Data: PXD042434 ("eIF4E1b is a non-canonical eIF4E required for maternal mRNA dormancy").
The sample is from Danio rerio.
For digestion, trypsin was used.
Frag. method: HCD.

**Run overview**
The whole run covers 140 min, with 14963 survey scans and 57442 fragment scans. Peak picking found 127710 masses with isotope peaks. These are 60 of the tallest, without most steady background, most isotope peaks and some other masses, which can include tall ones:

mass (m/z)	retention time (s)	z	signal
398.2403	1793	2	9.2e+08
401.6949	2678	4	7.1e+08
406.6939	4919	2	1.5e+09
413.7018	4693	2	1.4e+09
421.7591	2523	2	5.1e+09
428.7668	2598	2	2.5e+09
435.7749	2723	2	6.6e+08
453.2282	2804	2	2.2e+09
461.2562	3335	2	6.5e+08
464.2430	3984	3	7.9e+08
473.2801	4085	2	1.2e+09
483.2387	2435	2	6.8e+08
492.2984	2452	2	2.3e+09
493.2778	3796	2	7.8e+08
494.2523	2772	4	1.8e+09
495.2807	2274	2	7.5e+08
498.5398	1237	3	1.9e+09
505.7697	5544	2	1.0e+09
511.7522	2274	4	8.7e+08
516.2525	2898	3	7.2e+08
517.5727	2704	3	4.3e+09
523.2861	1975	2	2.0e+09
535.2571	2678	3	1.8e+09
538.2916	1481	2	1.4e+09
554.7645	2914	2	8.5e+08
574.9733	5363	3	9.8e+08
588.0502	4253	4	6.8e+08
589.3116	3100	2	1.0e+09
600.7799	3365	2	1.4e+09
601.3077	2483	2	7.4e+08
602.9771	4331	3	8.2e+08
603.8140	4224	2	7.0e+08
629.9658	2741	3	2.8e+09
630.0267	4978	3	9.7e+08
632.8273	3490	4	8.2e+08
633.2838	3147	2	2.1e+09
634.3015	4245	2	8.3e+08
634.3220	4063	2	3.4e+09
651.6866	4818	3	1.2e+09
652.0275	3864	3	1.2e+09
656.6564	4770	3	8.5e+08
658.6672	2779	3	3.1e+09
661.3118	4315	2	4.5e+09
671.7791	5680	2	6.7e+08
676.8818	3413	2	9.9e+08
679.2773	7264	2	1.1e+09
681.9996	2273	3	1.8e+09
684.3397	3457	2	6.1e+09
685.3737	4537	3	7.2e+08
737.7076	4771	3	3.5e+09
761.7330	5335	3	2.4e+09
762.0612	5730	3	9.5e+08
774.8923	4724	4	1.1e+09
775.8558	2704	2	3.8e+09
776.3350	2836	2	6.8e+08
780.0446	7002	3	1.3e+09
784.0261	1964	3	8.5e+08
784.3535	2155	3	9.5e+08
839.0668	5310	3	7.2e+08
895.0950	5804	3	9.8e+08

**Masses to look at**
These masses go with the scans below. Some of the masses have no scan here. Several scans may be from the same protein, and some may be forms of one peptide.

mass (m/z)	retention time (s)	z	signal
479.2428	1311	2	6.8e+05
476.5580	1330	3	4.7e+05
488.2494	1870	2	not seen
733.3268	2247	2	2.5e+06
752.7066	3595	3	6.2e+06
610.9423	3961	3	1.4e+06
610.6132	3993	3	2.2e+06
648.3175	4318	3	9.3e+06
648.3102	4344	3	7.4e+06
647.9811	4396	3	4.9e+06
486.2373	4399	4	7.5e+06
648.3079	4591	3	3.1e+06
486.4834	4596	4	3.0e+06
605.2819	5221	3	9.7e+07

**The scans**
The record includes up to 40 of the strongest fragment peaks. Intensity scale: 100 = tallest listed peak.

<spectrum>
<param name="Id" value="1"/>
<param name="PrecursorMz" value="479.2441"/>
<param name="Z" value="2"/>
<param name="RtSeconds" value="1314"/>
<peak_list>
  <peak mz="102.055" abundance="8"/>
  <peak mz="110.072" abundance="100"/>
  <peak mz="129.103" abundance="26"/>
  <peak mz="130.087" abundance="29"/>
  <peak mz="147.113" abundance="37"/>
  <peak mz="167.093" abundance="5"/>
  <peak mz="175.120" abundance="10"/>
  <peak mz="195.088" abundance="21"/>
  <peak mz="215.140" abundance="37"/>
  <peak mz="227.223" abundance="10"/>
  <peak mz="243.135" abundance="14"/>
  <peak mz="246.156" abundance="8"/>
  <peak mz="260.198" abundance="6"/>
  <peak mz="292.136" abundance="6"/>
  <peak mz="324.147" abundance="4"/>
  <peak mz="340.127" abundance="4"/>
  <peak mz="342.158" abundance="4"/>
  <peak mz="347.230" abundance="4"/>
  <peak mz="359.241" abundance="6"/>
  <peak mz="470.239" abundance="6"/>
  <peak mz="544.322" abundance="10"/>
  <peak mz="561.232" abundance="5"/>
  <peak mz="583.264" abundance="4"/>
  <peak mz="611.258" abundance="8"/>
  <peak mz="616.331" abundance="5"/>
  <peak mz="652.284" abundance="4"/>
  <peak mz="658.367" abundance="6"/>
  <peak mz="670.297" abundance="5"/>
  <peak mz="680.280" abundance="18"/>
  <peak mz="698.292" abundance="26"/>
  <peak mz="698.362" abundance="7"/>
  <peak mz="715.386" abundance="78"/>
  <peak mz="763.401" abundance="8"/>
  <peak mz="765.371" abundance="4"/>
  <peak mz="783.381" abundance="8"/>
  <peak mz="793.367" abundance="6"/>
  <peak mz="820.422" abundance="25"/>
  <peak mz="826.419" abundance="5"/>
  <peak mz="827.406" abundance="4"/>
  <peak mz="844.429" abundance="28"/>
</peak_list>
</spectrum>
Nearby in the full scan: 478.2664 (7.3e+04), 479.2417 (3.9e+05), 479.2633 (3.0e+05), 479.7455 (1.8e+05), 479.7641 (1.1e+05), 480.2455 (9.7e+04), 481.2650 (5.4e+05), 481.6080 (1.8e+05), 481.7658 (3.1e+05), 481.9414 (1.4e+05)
Rank 1: HGFES[-18.0106]ASIK
How sure: weak, 40%
Not ruled out: HGFE[-18.0106]SASIK - very weak, 35%; HGFESAS[-18.0106]IK - very weak, 10%
Assigned peaks (first sequence): y(1) = 147.113 | y(2) = 260.198 | y(3) = 347.230 | y(6) = 616.331 | y(7) = 763.401 | y(8) = 820.422 | b(2) = 195.088 | b(3) = 342.158 | b(6) = 611.258 | b(7) = 698.292 | y(1)-H2O = 129.103 | y(1)-NH3 = 130.087 | b(3)-H2O = 324.147 | b(7)-H2O = 680.280 | b(8)-H2O = 793.367 | a(2) = 167.093 | a(6) = 583.264 | a(7) = 670.297 | p-H2O++ = 470.239 | E immonium = 102.055 | H immonium = 110.072

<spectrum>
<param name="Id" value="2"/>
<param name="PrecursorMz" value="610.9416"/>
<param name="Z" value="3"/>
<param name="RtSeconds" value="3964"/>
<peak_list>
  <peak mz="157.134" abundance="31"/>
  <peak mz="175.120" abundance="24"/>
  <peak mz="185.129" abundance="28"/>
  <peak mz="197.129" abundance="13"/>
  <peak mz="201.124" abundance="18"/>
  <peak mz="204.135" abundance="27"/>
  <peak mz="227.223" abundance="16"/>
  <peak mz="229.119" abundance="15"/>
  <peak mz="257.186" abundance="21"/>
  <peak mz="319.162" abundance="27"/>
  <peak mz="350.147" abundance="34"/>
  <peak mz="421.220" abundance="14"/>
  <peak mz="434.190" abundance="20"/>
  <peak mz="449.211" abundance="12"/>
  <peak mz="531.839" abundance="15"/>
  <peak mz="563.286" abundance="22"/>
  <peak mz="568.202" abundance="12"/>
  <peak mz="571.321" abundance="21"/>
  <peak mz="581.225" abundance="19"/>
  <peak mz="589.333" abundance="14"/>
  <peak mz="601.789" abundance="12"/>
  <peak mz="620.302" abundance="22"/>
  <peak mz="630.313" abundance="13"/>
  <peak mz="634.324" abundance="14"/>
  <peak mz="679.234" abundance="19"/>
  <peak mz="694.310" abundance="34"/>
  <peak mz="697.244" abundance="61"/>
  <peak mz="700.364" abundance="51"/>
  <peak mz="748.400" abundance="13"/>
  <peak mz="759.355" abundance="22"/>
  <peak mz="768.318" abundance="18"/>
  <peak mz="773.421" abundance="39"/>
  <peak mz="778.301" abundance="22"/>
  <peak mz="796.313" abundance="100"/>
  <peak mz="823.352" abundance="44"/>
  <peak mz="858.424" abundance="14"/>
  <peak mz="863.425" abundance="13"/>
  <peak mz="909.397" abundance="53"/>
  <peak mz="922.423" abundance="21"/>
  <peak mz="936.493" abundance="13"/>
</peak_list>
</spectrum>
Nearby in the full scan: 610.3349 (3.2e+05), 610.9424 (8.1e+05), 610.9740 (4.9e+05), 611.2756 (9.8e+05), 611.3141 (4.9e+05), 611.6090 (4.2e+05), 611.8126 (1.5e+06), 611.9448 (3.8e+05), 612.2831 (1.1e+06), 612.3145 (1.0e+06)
Rank 1: EEHGDEVLVELM[+15.9949]DN[+0.9840]GK
How sure: very strong, 99%
Not ruled out: n/a
Assigned peaks: y(2) = 204.135 | y(3) = 319.162 | y(4) = 434.190 | y(5) = 581.225 | y(6) = 694.310 | y(7) = 823.352 | y(8) = 922.423 | b(5) = 568.202 | b(6) = 697.244 | b(7) = 796.313 | b(8) = 909.397 | y(6)-CH4SO = 630.313 | y(7)-CH4SO = 759.355 | y(8)-CH4SO = 858.424 | b(6)-H2O = 679.234 | b(7)-H2O = 778.301 | a(7) = 768.318 | internal EV-CO = 201.124 | internal EV = 229.119

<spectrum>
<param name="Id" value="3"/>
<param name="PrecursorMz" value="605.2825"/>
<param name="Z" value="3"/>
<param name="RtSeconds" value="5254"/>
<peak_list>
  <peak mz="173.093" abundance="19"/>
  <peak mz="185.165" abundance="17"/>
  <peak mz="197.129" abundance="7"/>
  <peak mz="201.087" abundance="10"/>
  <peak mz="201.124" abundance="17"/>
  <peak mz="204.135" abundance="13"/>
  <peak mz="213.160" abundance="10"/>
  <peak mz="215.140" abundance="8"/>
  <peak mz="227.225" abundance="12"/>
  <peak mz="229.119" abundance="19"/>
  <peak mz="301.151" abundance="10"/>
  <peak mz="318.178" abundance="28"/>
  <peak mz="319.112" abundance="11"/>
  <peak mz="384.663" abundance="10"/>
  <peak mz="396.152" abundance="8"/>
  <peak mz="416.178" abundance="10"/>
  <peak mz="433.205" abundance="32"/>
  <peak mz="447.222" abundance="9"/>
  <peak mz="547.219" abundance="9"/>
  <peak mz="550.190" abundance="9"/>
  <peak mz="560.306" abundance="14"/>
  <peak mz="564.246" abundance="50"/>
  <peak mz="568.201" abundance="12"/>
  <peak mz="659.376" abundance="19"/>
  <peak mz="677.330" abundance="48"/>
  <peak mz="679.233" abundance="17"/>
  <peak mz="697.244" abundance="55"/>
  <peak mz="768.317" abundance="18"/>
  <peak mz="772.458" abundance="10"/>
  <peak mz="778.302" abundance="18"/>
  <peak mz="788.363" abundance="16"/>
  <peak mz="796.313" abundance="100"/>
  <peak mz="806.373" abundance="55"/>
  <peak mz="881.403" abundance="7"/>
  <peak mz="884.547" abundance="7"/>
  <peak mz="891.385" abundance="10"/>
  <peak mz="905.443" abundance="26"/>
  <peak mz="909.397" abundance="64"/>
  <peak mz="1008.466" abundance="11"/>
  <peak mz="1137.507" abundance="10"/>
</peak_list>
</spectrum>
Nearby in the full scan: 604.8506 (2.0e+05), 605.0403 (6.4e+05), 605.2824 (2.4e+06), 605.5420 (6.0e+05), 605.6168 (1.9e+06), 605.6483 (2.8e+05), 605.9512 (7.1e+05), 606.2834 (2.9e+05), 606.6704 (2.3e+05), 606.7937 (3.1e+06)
Relative to scan 2, the neutral mass is about 16.98 Da lighter. Shared peaks include scan 2's b(5), b(6), b(7), b(8) and y(2). Shifted by that mass: scan 2's y(5) to 564.246, y(6) to 677.330, y(7) to 806.373, y(8) to 905.443.
Rank 1: EEHGDEVLVELMDNGK
How sure: very strong, 99%
Not ruled out: n/a
Assigned peaks: y(2) = 204.135 | y(3) = 318.178 | y(4) = 433.205 | y(5) = 564.246 | y(6) = 677.330 | y(7) = 806.373 | y(8) = 905.443 | b(3) = 396.152 | b(5) = 568.201 | b(6) = 697.244 | b(7) = 796.313 | b(8) = 909.397 | b(9) = 1008.466 | b(10) = 1137.507 | y(3)-NH3 = 301.151 | y(4)-NH3 = 416.178 | y(5)-NH3 = 547.219 | y(7)-H2O = 788.363 | b(5)-H2O = 550.190 | b(6)-H2O = 679.233 | b(7)-H2O = 778.302 | b(8)-H2O = 891.385 | a(7) = 768.317 | a(8) = 881.403 | internal VL-CO = 185.165 | internal EV-CO = 201.124 | internal VL = 213.160 | internal EV = 229.119

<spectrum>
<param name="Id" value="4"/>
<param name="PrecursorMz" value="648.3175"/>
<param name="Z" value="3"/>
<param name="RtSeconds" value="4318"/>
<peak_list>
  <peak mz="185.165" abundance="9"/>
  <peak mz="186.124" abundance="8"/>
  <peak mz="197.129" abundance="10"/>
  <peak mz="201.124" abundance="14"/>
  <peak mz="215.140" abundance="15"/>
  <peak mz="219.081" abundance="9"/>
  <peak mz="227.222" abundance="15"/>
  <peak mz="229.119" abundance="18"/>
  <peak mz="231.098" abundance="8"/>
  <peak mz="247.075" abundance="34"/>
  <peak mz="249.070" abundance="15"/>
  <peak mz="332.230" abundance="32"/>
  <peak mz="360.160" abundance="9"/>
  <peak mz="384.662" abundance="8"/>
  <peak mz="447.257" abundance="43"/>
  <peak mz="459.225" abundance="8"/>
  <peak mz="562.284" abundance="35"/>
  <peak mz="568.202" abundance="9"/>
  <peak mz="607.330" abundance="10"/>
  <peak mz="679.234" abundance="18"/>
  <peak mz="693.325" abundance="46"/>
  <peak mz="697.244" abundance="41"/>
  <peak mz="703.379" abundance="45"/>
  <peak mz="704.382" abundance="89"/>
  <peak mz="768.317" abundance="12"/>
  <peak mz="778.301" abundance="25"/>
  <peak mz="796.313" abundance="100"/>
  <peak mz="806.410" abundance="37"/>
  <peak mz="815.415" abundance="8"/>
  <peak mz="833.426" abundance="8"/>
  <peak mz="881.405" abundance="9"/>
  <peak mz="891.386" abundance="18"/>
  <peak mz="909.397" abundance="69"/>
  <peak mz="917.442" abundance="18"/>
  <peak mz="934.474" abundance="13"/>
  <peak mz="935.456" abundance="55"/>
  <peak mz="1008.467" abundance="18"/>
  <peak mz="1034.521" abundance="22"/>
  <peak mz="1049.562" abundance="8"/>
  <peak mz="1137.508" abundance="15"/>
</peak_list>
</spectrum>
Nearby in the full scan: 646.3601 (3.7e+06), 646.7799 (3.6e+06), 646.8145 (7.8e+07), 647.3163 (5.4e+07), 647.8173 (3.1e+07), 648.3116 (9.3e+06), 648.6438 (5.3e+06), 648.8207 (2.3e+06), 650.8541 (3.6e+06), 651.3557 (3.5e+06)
Compared with scan 2, the neutral mass is about 112.13 Da heavier. Shared peaks include that scan's b(5), b(6), b(7) and b(8).
Rank 1: EEHGDEVLVELMDN[+0.9840]GKK
How sure: strong, 90%
Not ruled out: n/a
Assigned peaks: y(3) = 332.230 | y(4) = 447.257 | y(5) = 562.284 | y(6) = 693.325 | y(7) = 806.410 | y(8) = 935.456 | y(9) = 1034.521 | b(5) = 568.202 | b(6) = 697.244 | b(7) = 796.313 | b(8) = 909.397 | b(9) = 1008.467 | b(10) = 1137.508 | y(8)-H2O = 917.442 | y(8)-H2O++ = 459.225 | b(6)-H2O = 679.234 | b(7)-H2O = 778.301 | b(8)-H2O = 891.386 | a(2) = 231.098 | a(7) = 768.317 | a(8) = 881.405 | internal GK = 186.124 | internal EV-CO = 201.124 | internal MD-CO = 219.081 | internal EV = 229.119 | internal MD = 247.075 | internal LMD = 360.160

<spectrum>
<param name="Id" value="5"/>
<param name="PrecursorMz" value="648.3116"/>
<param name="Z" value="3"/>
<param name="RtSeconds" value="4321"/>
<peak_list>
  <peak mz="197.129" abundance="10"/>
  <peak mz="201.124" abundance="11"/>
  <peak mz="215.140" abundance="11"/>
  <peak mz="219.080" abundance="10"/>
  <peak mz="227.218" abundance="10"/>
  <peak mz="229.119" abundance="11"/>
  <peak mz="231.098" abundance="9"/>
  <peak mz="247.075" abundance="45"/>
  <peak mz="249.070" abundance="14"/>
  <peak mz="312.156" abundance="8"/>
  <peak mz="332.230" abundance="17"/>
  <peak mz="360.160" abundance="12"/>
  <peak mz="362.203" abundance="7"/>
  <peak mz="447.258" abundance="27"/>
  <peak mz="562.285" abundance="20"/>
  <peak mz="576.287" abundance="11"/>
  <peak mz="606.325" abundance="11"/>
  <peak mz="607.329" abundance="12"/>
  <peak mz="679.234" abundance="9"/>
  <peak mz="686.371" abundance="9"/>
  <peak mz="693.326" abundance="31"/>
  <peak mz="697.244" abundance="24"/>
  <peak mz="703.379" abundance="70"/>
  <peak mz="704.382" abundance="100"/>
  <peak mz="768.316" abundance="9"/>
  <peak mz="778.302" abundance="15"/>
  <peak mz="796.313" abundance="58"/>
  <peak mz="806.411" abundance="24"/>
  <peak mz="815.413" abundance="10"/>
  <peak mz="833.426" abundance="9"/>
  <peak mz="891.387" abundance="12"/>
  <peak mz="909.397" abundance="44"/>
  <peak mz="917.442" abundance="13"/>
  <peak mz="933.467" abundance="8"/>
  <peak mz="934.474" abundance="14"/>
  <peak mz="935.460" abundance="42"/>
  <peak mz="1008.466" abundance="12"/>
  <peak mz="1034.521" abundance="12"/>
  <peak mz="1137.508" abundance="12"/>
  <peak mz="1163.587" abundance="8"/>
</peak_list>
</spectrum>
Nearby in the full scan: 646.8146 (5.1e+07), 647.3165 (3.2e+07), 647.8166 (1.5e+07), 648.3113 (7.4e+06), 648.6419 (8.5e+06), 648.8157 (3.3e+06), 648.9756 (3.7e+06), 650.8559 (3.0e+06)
The same precursor as scan 4 and at about the same time. Recurring here: that scan's b(10), y(3), y(4), y(5), y(6), y(7), y(8) and y(9).
Rank 1: EEHGDEVLVELMDN[+0.9840]GKK
How sure: very strong, 98%
Not ruled out: n/a
Assigned peaks: y(3) = 332.230 | y(4) = 447.258 | y(5) = 562.285 | y(6) = 693.326 | y(7) = 806.411 | y(8) = 935.460 | y(9) = 1034.521 | b(6) = 697.244 | b(7) = 796.313 | b(8) = 909.397 | b(9) = 1008.466 | b(10) = 1137.508 | y(8)-H2O = 917.442 | b(6)-H2O = 679.234 | b(7)-H2O = 778.302 | b(8)-H2O = 891.387 | a(2) = 231.098 | a(7) = 768.316 | internal EV-CO = 201.124 | internal MD-CO = 219.080 | internal EV = 229.119 | internal MD = 247.075 | internal LMD = 360.160

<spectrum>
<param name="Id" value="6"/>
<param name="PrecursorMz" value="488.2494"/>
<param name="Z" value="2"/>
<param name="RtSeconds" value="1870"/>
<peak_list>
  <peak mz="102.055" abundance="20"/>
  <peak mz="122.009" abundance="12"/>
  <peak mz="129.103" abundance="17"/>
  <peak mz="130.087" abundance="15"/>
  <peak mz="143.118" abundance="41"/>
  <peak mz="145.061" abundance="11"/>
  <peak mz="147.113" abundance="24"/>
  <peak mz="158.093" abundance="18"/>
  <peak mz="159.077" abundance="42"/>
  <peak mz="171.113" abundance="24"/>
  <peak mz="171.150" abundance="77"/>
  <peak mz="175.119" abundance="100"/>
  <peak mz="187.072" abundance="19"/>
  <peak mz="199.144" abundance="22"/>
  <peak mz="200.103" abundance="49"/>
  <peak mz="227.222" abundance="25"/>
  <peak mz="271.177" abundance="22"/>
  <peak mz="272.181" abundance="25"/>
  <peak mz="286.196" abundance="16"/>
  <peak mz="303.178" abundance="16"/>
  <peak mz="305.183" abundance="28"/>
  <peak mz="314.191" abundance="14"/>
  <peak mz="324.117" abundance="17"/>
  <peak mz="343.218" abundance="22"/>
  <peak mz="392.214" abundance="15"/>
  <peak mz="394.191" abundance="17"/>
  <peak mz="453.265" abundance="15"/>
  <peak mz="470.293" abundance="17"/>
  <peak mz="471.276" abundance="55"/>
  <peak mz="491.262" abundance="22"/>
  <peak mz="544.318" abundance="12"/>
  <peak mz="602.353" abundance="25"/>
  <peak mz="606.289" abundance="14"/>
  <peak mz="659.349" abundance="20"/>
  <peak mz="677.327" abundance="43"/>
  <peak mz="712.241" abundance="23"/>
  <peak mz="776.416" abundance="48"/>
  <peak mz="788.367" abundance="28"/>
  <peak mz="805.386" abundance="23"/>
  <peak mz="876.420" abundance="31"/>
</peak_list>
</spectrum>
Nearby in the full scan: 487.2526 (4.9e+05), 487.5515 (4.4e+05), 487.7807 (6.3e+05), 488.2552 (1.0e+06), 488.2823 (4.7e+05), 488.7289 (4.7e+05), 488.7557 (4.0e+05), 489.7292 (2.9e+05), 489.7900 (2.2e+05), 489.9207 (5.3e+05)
Rank 1: VAQADWSAK
How sure: very strong, 99%
Not ruled out: n/a
Assigned peaks: y(1) = 147.113 | y(3) = 305.183 | y(4) = 491.262 | y(5) = 606.289 | y(6) = 677.327 | y(7) = 805.386 | y(8) = 876.420 | b(2) = 171.113 | y(1)-H2O = 129.103 | y(1)-NH3 = 130.087 | y(7)-H2O++ = 394.191 | a(2) = 143.118 | a(3) = 271.177

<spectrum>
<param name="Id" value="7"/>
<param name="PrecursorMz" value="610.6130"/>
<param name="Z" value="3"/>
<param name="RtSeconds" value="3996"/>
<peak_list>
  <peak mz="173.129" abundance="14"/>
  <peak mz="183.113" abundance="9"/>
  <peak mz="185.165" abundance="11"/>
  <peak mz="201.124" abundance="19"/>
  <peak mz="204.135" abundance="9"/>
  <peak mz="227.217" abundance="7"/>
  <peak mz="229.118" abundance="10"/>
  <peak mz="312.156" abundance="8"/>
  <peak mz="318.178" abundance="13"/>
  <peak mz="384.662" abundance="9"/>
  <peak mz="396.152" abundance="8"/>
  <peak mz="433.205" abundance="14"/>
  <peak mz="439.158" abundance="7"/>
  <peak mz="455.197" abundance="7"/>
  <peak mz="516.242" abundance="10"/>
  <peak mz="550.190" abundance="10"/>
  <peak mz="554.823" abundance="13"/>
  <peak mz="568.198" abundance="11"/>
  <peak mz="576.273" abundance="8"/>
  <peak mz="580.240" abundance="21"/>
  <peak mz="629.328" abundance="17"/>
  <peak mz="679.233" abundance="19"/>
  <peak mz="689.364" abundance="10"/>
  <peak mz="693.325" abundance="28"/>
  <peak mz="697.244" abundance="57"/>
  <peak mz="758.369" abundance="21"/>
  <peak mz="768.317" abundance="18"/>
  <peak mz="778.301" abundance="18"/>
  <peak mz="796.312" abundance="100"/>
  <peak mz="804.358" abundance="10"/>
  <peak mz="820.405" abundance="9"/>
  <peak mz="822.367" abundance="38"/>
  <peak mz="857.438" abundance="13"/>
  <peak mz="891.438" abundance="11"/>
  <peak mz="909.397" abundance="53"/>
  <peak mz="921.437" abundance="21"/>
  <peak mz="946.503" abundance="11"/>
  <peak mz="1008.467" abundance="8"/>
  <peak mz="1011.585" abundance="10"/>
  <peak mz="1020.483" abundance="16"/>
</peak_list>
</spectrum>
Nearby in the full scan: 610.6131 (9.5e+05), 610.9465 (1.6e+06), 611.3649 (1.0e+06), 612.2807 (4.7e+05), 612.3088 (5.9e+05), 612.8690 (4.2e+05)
Against scan 2, the neutral mass is about 0.99 Da lighter. Shared peaks include that scan's b(5), b(6), b(7), b(8) and y(2). Moved by the same mass: that scan's y(3) to 318.178, y(4) to 433.205, y(5) to 580.240, y(6) to 693.325, y(7) to 822.367.
Rank 1: EEHGDEVLVELM[+15.9949]DNGK
How sure: very strong, 99%
Not ruled out: n/a
Assigned peaks: y(2) = 204.135 | y(3) = 318.178 | y(4) = 433.205 | y(5) = 580.240 | y(6) = 693.325 | y(7) = 822.367 | y(8) = 921.437 | b(3) = 396.152 | b(5) = 568.198 | b(6) = 697.244 | b(7) = 796.312 | b(8) = 909.397 | b(9) = 1008.467 | y(5)-CH4SO = 516.242 | y(6)-CH4SO = 629.328 | y(7)-CH4SO = 758.369 | y(7)-H2O = 804.358 | y(8)-CH4SO = 857.438 | b(5)-H2O = 550.190 | b(6)-H2O = 679.233 | b(7)-H2O = 778.301 | a(7) = 768.317 | internal EV-CO = 201.124 | internal EV = 229.118 | internal EHGD = 439.158

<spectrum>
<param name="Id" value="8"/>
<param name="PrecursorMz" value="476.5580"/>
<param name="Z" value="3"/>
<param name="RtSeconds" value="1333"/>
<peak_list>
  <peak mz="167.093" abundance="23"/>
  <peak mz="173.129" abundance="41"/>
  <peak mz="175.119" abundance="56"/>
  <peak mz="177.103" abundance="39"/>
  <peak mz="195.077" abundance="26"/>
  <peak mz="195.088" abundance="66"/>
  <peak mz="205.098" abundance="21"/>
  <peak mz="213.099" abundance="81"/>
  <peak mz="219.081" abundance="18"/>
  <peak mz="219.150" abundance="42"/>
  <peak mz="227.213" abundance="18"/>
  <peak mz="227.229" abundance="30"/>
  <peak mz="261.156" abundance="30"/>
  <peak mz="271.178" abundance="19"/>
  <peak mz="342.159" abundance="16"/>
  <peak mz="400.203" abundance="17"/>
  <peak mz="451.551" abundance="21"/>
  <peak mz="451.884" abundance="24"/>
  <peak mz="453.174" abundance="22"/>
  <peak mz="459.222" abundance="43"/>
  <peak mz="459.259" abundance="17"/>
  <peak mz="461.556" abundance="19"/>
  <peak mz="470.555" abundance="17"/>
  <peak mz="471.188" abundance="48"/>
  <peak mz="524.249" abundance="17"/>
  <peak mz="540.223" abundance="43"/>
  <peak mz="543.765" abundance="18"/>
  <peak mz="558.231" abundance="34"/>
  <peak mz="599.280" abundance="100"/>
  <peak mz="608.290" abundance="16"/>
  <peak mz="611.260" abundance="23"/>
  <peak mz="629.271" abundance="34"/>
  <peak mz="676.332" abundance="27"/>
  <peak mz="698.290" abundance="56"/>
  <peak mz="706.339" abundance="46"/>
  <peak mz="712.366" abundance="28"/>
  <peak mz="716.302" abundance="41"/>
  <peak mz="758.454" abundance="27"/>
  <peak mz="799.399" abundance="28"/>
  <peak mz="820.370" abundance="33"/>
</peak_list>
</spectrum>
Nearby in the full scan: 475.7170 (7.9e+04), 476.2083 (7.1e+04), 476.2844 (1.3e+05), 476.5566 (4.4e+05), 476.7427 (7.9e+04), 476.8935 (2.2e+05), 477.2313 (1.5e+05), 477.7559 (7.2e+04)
Rank 1: HGFESASIKEEHG
How sure: very strong, 99%
Not ruled out: n/a
Assigned peaks: y(2) = 213.099 | y(4) = 471.188 | y(5) = 599.280 | y(6) = 712.366 | y(7) = 799.399 | y(7)++ = 400.203 | b(2) = 195.088 | b(3) = 342.159 | b(5) = 558.231 | b(6) = 629.271 | b(7) = 716.302 | b(10)++ = 543.765 | b(11)++ = 608.290 | y(4)-H2O = 453.174 | b(5)-H2O = 540.223 | b(6)-H2O = 611.260 | b(7)-H2O = 698.290 | a(2) = 167.093 | p-H2O+++ = 470.555 | internal GF-CO = 177.103 | internal GF = 205.098 | internal KEEH = 524.249

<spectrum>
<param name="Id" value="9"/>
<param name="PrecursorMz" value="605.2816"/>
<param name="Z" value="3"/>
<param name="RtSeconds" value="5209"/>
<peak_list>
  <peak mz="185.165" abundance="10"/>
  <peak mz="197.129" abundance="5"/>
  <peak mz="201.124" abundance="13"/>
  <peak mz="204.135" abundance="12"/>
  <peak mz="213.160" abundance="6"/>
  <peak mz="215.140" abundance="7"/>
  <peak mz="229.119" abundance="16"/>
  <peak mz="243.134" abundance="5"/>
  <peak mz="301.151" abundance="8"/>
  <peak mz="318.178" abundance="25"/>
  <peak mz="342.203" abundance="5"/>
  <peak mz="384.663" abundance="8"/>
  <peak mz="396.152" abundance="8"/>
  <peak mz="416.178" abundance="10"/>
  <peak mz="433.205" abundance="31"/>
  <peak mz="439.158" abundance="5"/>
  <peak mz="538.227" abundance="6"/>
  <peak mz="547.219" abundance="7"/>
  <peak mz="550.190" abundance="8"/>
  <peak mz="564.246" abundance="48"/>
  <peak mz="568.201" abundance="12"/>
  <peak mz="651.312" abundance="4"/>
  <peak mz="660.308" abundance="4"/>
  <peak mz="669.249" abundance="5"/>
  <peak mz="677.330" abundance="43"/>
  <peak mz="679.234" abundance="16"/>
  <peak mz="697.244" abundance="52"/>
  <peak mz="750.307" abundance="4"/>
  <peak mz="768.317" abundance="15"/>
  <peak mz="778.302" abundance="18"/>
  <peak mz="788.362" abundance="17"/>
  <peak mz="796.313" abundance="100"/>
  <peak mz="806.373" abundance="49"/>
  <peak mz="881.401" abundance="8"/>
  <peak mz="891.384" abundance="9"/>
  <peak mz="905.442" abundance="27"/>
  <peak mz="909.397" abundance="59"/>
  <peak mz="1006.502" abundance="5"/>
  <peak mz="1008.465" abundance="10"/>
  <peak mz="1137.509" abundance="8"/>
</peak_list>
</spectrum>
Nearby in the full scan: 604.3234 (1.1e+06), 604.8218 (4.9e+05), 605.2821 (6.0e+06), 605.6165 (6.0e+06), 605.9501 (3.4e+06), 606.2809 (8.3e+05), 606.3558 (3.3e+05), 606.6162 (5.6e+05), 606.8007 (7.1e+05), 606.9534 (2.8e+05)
The same precursor as scan 3. The peaks in common include that scan's b(10), y(2), y(3), y(4), y(5), y(6), y(7) and y(8).
Rank 1: EEHGDEVLVELMDNGK
How sure: very strong, 99%
Not ruled out: n/a
Assigned peaks: y(2) = 204.135 | y(3) = 318.178 | y(4) = 433.205 | y(5) = 564.246 | y(6) = 677.330 | y(7) = 806.373 | y(8) = 905.442 | b(3) = 396.152 | b(5) = 568.201 | b(6) = 697.244 | b(7) = 796.313 | b(8) = 909.397 | b(9) = 1008.465 | b(10) = 1137.509 | y(3)-NH3 = 301.151 | y(4)-NH3 = 416.178 | y(5)-NH3 = 547.219 | y(6)-NH3 = 660.308 | y(7)-H2O = 788.362 | b(5)-H2O = 550.190 | b(6)-H2O = 679.234 | b(7)-H2O = 778.302 | b(8)-H2O = 891.384 | a(6) = 669.249 | a(7) = 768.317 | a(8) = 881.401 | internal VL-CO = 185.165 | internal EV-CO = 201.124 | internal VL = 213.160 | internal EL-CO = 215.140 | internal EV = 229.119 | internal EL = 243.134 | internal EVL = 342.203 | internal EHGD = 439.158

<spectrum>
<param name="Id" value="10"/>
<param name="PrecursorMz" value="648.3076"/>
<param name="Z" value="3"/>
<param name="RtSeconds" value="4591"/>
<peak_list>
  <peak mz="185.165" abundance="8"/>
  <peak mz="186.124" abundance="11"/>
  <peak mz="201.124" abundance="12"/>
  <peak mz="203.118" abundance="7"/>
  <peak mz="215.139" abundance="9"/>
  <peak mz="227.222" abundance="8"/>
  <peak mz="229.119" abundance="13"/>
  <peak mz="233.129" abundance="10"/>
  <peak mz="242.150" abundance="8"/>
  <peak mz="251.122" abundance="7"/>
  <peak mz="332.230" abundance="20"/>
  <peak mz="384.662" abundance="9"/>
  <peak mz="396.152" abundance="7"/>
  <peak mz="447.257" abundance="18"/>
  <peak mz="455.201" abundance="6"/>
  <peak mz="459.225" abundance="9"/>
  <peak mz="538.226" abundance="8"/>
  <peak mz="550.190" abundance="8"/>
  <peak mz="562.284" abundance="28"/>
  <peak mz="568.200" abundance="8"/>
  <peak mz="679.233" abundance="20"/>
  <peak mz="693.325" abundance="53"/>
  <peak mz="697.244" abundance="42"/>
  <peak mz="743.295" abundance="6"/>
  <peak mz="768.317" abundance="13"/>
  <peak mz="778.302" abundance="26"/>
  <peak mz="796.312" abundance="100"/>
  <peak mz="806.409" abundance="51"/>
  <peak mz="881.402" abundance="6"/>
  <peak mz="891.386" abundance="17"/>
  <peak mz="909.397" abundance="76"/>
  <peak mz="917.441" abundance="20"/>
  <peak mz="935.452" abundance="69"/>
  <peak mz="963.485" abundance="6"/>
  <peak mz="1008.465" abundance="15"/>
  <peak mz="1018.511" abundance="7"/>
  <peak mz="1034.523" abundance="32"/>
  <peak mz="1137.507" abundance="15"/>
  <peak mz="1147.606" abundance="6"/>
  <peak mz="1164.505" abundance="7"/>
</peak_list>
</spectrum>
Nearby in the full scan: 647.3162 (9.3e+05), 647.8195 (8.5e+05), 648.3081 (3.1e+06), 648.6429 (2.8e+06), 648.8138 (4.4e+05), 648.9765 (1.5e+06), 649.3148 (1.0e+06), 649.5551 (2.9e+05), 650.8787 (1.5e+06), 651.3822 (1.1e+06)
The same precursor as scan 5, but 5 min later. Recurring here: that scan's b(10), y(3), y(4), y(5), y(6), y(7), y(8) and y(9).
Rank 1: EEHGDEVLVELMDN[+0.9840]GKK
How sure: strong, 95%
Not ruled out: n/a
Assigned peaks: y(3) = 332.230 | y(4) = 447.257 | y(5) = 562.284 | y(6) = 693.325 | y(7) = 806.409 | y(8) = 935.452 | y(9) = 1034.523 | y(10) = 1147.606 | b(3) = 396.152 | b(5) = 568.200 | b(6) = 697.244 | b(7) = 796.312 | b(8) = 909.397 | b(8)++ = 455.201 | b(9) = 1008.465 | b(10) = 1137.507 | y(8)-H2O = 917.441 | y(8)-H2O++ = 459.225 | b(5)-H2O = 550.190 | b(6)-H2O = 679.233 | b(7)-H2O = 778.302 | b(8)-H2O = 891.386 | a(7) = 768.317 | a(8) = 881.402 | internal GK = 186.124 | internal EV-CO = 201.124 | internal EV = 229.119

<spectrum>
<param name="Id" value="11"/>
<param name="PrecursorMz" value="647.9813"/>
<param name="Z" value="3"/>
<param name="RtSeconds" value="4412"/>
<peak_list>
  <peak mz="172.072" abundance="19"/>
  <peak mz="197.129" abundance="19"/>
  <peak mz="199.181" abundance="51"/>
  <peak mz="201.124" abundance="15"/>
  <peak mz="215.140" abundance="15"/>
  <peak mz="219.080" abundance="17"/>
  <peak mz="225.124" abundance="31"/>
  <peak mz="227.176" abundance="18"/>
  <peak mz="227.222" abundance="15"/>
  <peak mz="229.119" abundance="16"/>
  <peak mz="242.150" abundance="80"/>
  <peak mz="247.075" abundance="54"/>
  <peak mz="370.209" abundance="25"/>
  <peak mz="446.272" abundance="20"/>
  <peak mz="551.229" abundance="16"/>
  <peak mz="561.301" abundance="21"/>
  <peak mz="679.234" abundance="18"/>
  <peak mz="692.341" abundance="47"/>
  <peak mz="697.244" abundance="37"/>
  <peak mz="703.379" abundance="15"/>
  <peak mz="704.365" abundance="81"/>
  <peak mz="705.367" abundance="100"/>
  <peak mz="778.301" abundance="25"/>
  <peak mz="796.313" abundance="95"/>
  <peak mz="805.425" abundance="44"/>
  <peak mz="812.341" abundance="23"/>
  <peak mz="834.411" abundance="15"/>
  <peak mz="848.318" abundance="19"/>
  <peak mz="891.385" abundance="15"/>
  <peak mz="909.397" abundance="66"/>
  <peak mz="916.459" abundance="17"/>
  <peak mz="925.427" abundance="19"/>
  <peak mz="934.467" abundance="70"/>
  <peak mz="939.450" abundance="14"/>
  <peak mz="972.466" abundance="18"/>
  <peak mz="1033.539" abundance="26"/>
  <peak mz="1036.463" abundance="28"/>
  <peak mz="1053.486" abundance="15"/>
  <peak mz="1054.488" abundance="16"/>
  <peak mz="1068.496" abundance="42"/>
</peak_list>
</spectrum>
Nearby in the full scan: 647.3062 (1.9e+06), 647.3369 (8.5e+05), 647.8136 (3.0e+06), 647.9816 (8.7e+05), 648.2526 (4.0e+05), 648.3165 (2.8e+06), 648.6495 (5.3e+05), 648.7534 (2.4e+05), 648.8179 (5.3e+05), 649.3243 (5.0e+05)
Against scan 10, this peptide measures about 0.98 Da lighter. Shared peaks include scan 10's b(6), b(7) and b(8). Shifted by that mass: scan 10's y(4) to 446.272, y(5) to 561.301, y(6) to 692.341, y(7) to 805.425, y(8) to 934.467.
Rank 1: EEHGDEVLVELMDNGKK
How sure: very strong, 99%
Not ruled out: n/a
Assigned peaks: y(4) = 446.272 | y(5) = 561.301 | y(6) = 692.341 | y(7) = 805.425 | y(8) = 934.467 | y(9) = 1033.539 | b(6) = 697.244 | b(7) = 796.313 | b(8) = 909.397 | y(8)-H2O = 916.459 | b(6)-H2O = 679.234 | b(7)-H2O = 778.301 | b(8)-H2O = 891.385

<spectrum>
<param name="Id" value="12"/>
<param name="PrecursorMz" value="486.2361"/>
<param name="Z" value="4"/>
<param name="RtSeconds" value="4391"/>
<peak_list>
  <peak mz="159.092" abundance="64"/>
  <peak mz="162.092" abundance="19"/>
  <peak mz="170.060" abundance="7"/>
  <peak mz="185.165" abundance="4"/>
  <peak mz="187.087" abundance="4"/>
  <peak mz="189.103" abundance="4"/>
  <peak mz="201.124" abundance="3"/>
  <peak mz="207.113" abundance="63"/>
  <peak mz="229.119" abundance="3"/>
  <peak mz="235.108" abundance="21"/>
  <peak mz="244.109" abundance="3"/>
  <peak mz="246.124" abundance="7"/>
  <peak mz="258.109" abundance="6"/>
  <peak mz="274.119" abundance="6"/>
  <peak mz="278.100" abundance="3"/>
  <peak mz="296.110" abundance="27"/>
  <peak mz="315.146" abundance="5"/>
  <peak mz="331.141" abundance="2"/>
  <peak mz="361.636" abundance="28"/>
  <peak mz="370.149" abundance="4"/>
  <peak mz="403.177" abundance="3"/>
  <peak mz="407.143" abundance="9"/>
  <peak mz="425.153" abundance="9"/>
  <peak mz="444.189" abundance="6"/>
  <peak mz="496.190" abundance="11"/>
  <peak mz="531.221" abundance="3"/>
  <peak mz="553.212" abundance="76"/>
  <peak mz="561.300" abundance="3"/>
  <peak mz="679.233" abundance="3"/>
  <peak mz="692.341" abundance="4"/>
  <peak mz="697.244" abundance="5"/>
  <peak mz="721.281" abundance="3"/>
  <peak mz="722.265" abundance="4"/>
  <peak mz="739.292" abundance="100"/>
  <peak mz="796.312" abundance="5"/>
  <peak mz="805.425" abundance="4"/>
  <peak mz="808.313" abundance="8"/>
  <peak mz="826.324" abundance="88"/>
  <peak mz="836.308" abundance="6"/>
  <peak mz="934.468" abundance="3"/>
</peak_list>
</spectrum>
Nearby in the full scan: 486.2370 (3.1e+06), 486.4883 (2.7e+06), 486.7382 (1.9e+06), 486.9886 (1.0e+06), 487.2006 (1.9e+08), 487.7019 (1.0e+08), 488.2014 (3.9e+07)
The same neutral mass as scan 11, in a different charge state and at about the same time. Recurring here: that scan's b(6), b(7), y(5), y(6), y(7) and y(8).
Rank 1: EEHGDEVLVELMDNGKK
How sure: strong, 90%
Not ruled out: n/a
Assigned peaks: y(5) = 561.300 | y(6) = 692.341 | y(7) = 805.425 | y(8) = 934.468 | b(6) = 697.244 | b(7) = 796.312 | b(6)-H2O = 679.233

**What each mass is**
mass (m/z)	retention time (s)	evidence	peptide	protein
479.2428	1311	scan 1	HGFES[-18.0106]ASIK (site uncertain)	myh11a
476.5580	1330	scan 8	HGFESASIKEEHG	myh11a
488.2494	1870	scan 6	VAQADWSAK	myh11a
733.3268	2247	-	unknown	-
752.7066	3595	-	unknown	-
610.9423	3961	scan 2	EEHGDEVLVELM[+15.9949]DN[+0.9840]GK	myh11a
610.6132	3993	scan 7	EEHGDEVLVELM[+15.9949]DNGK	myh11a
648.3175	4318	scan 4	EEHGDEVLVELMDN[+0.9840]GKK	myh11a
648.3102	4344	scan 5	EEHGDEVLVELMDN[+0.9840]GKK	myh11a
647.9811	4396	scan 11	EEHGDEVLVELMDNGKK	myh11a
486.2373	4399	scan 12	EEHGDEVLVELMDNGKK	myh11a
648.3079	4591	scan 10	EEHGDEVLVELMDN[+0.9840]GKK	myh11a
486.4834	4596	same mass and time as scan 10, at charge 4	EEHGDEVLVELMDN[+0.9840]GKK	myh11a
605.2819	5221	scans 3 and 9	EEHGDEVLVELMDNGK	myh11a

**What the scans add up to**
- Scans 1, 2, 3, 4, 5, 6, 7, 8, 9, 10, 11 and 12: 5 peptides of Myosin-11a isoform X1 (myh11a, A0A8M9QFE6). These scans cover residues 24-32 and 42-67 of its 1983 residues.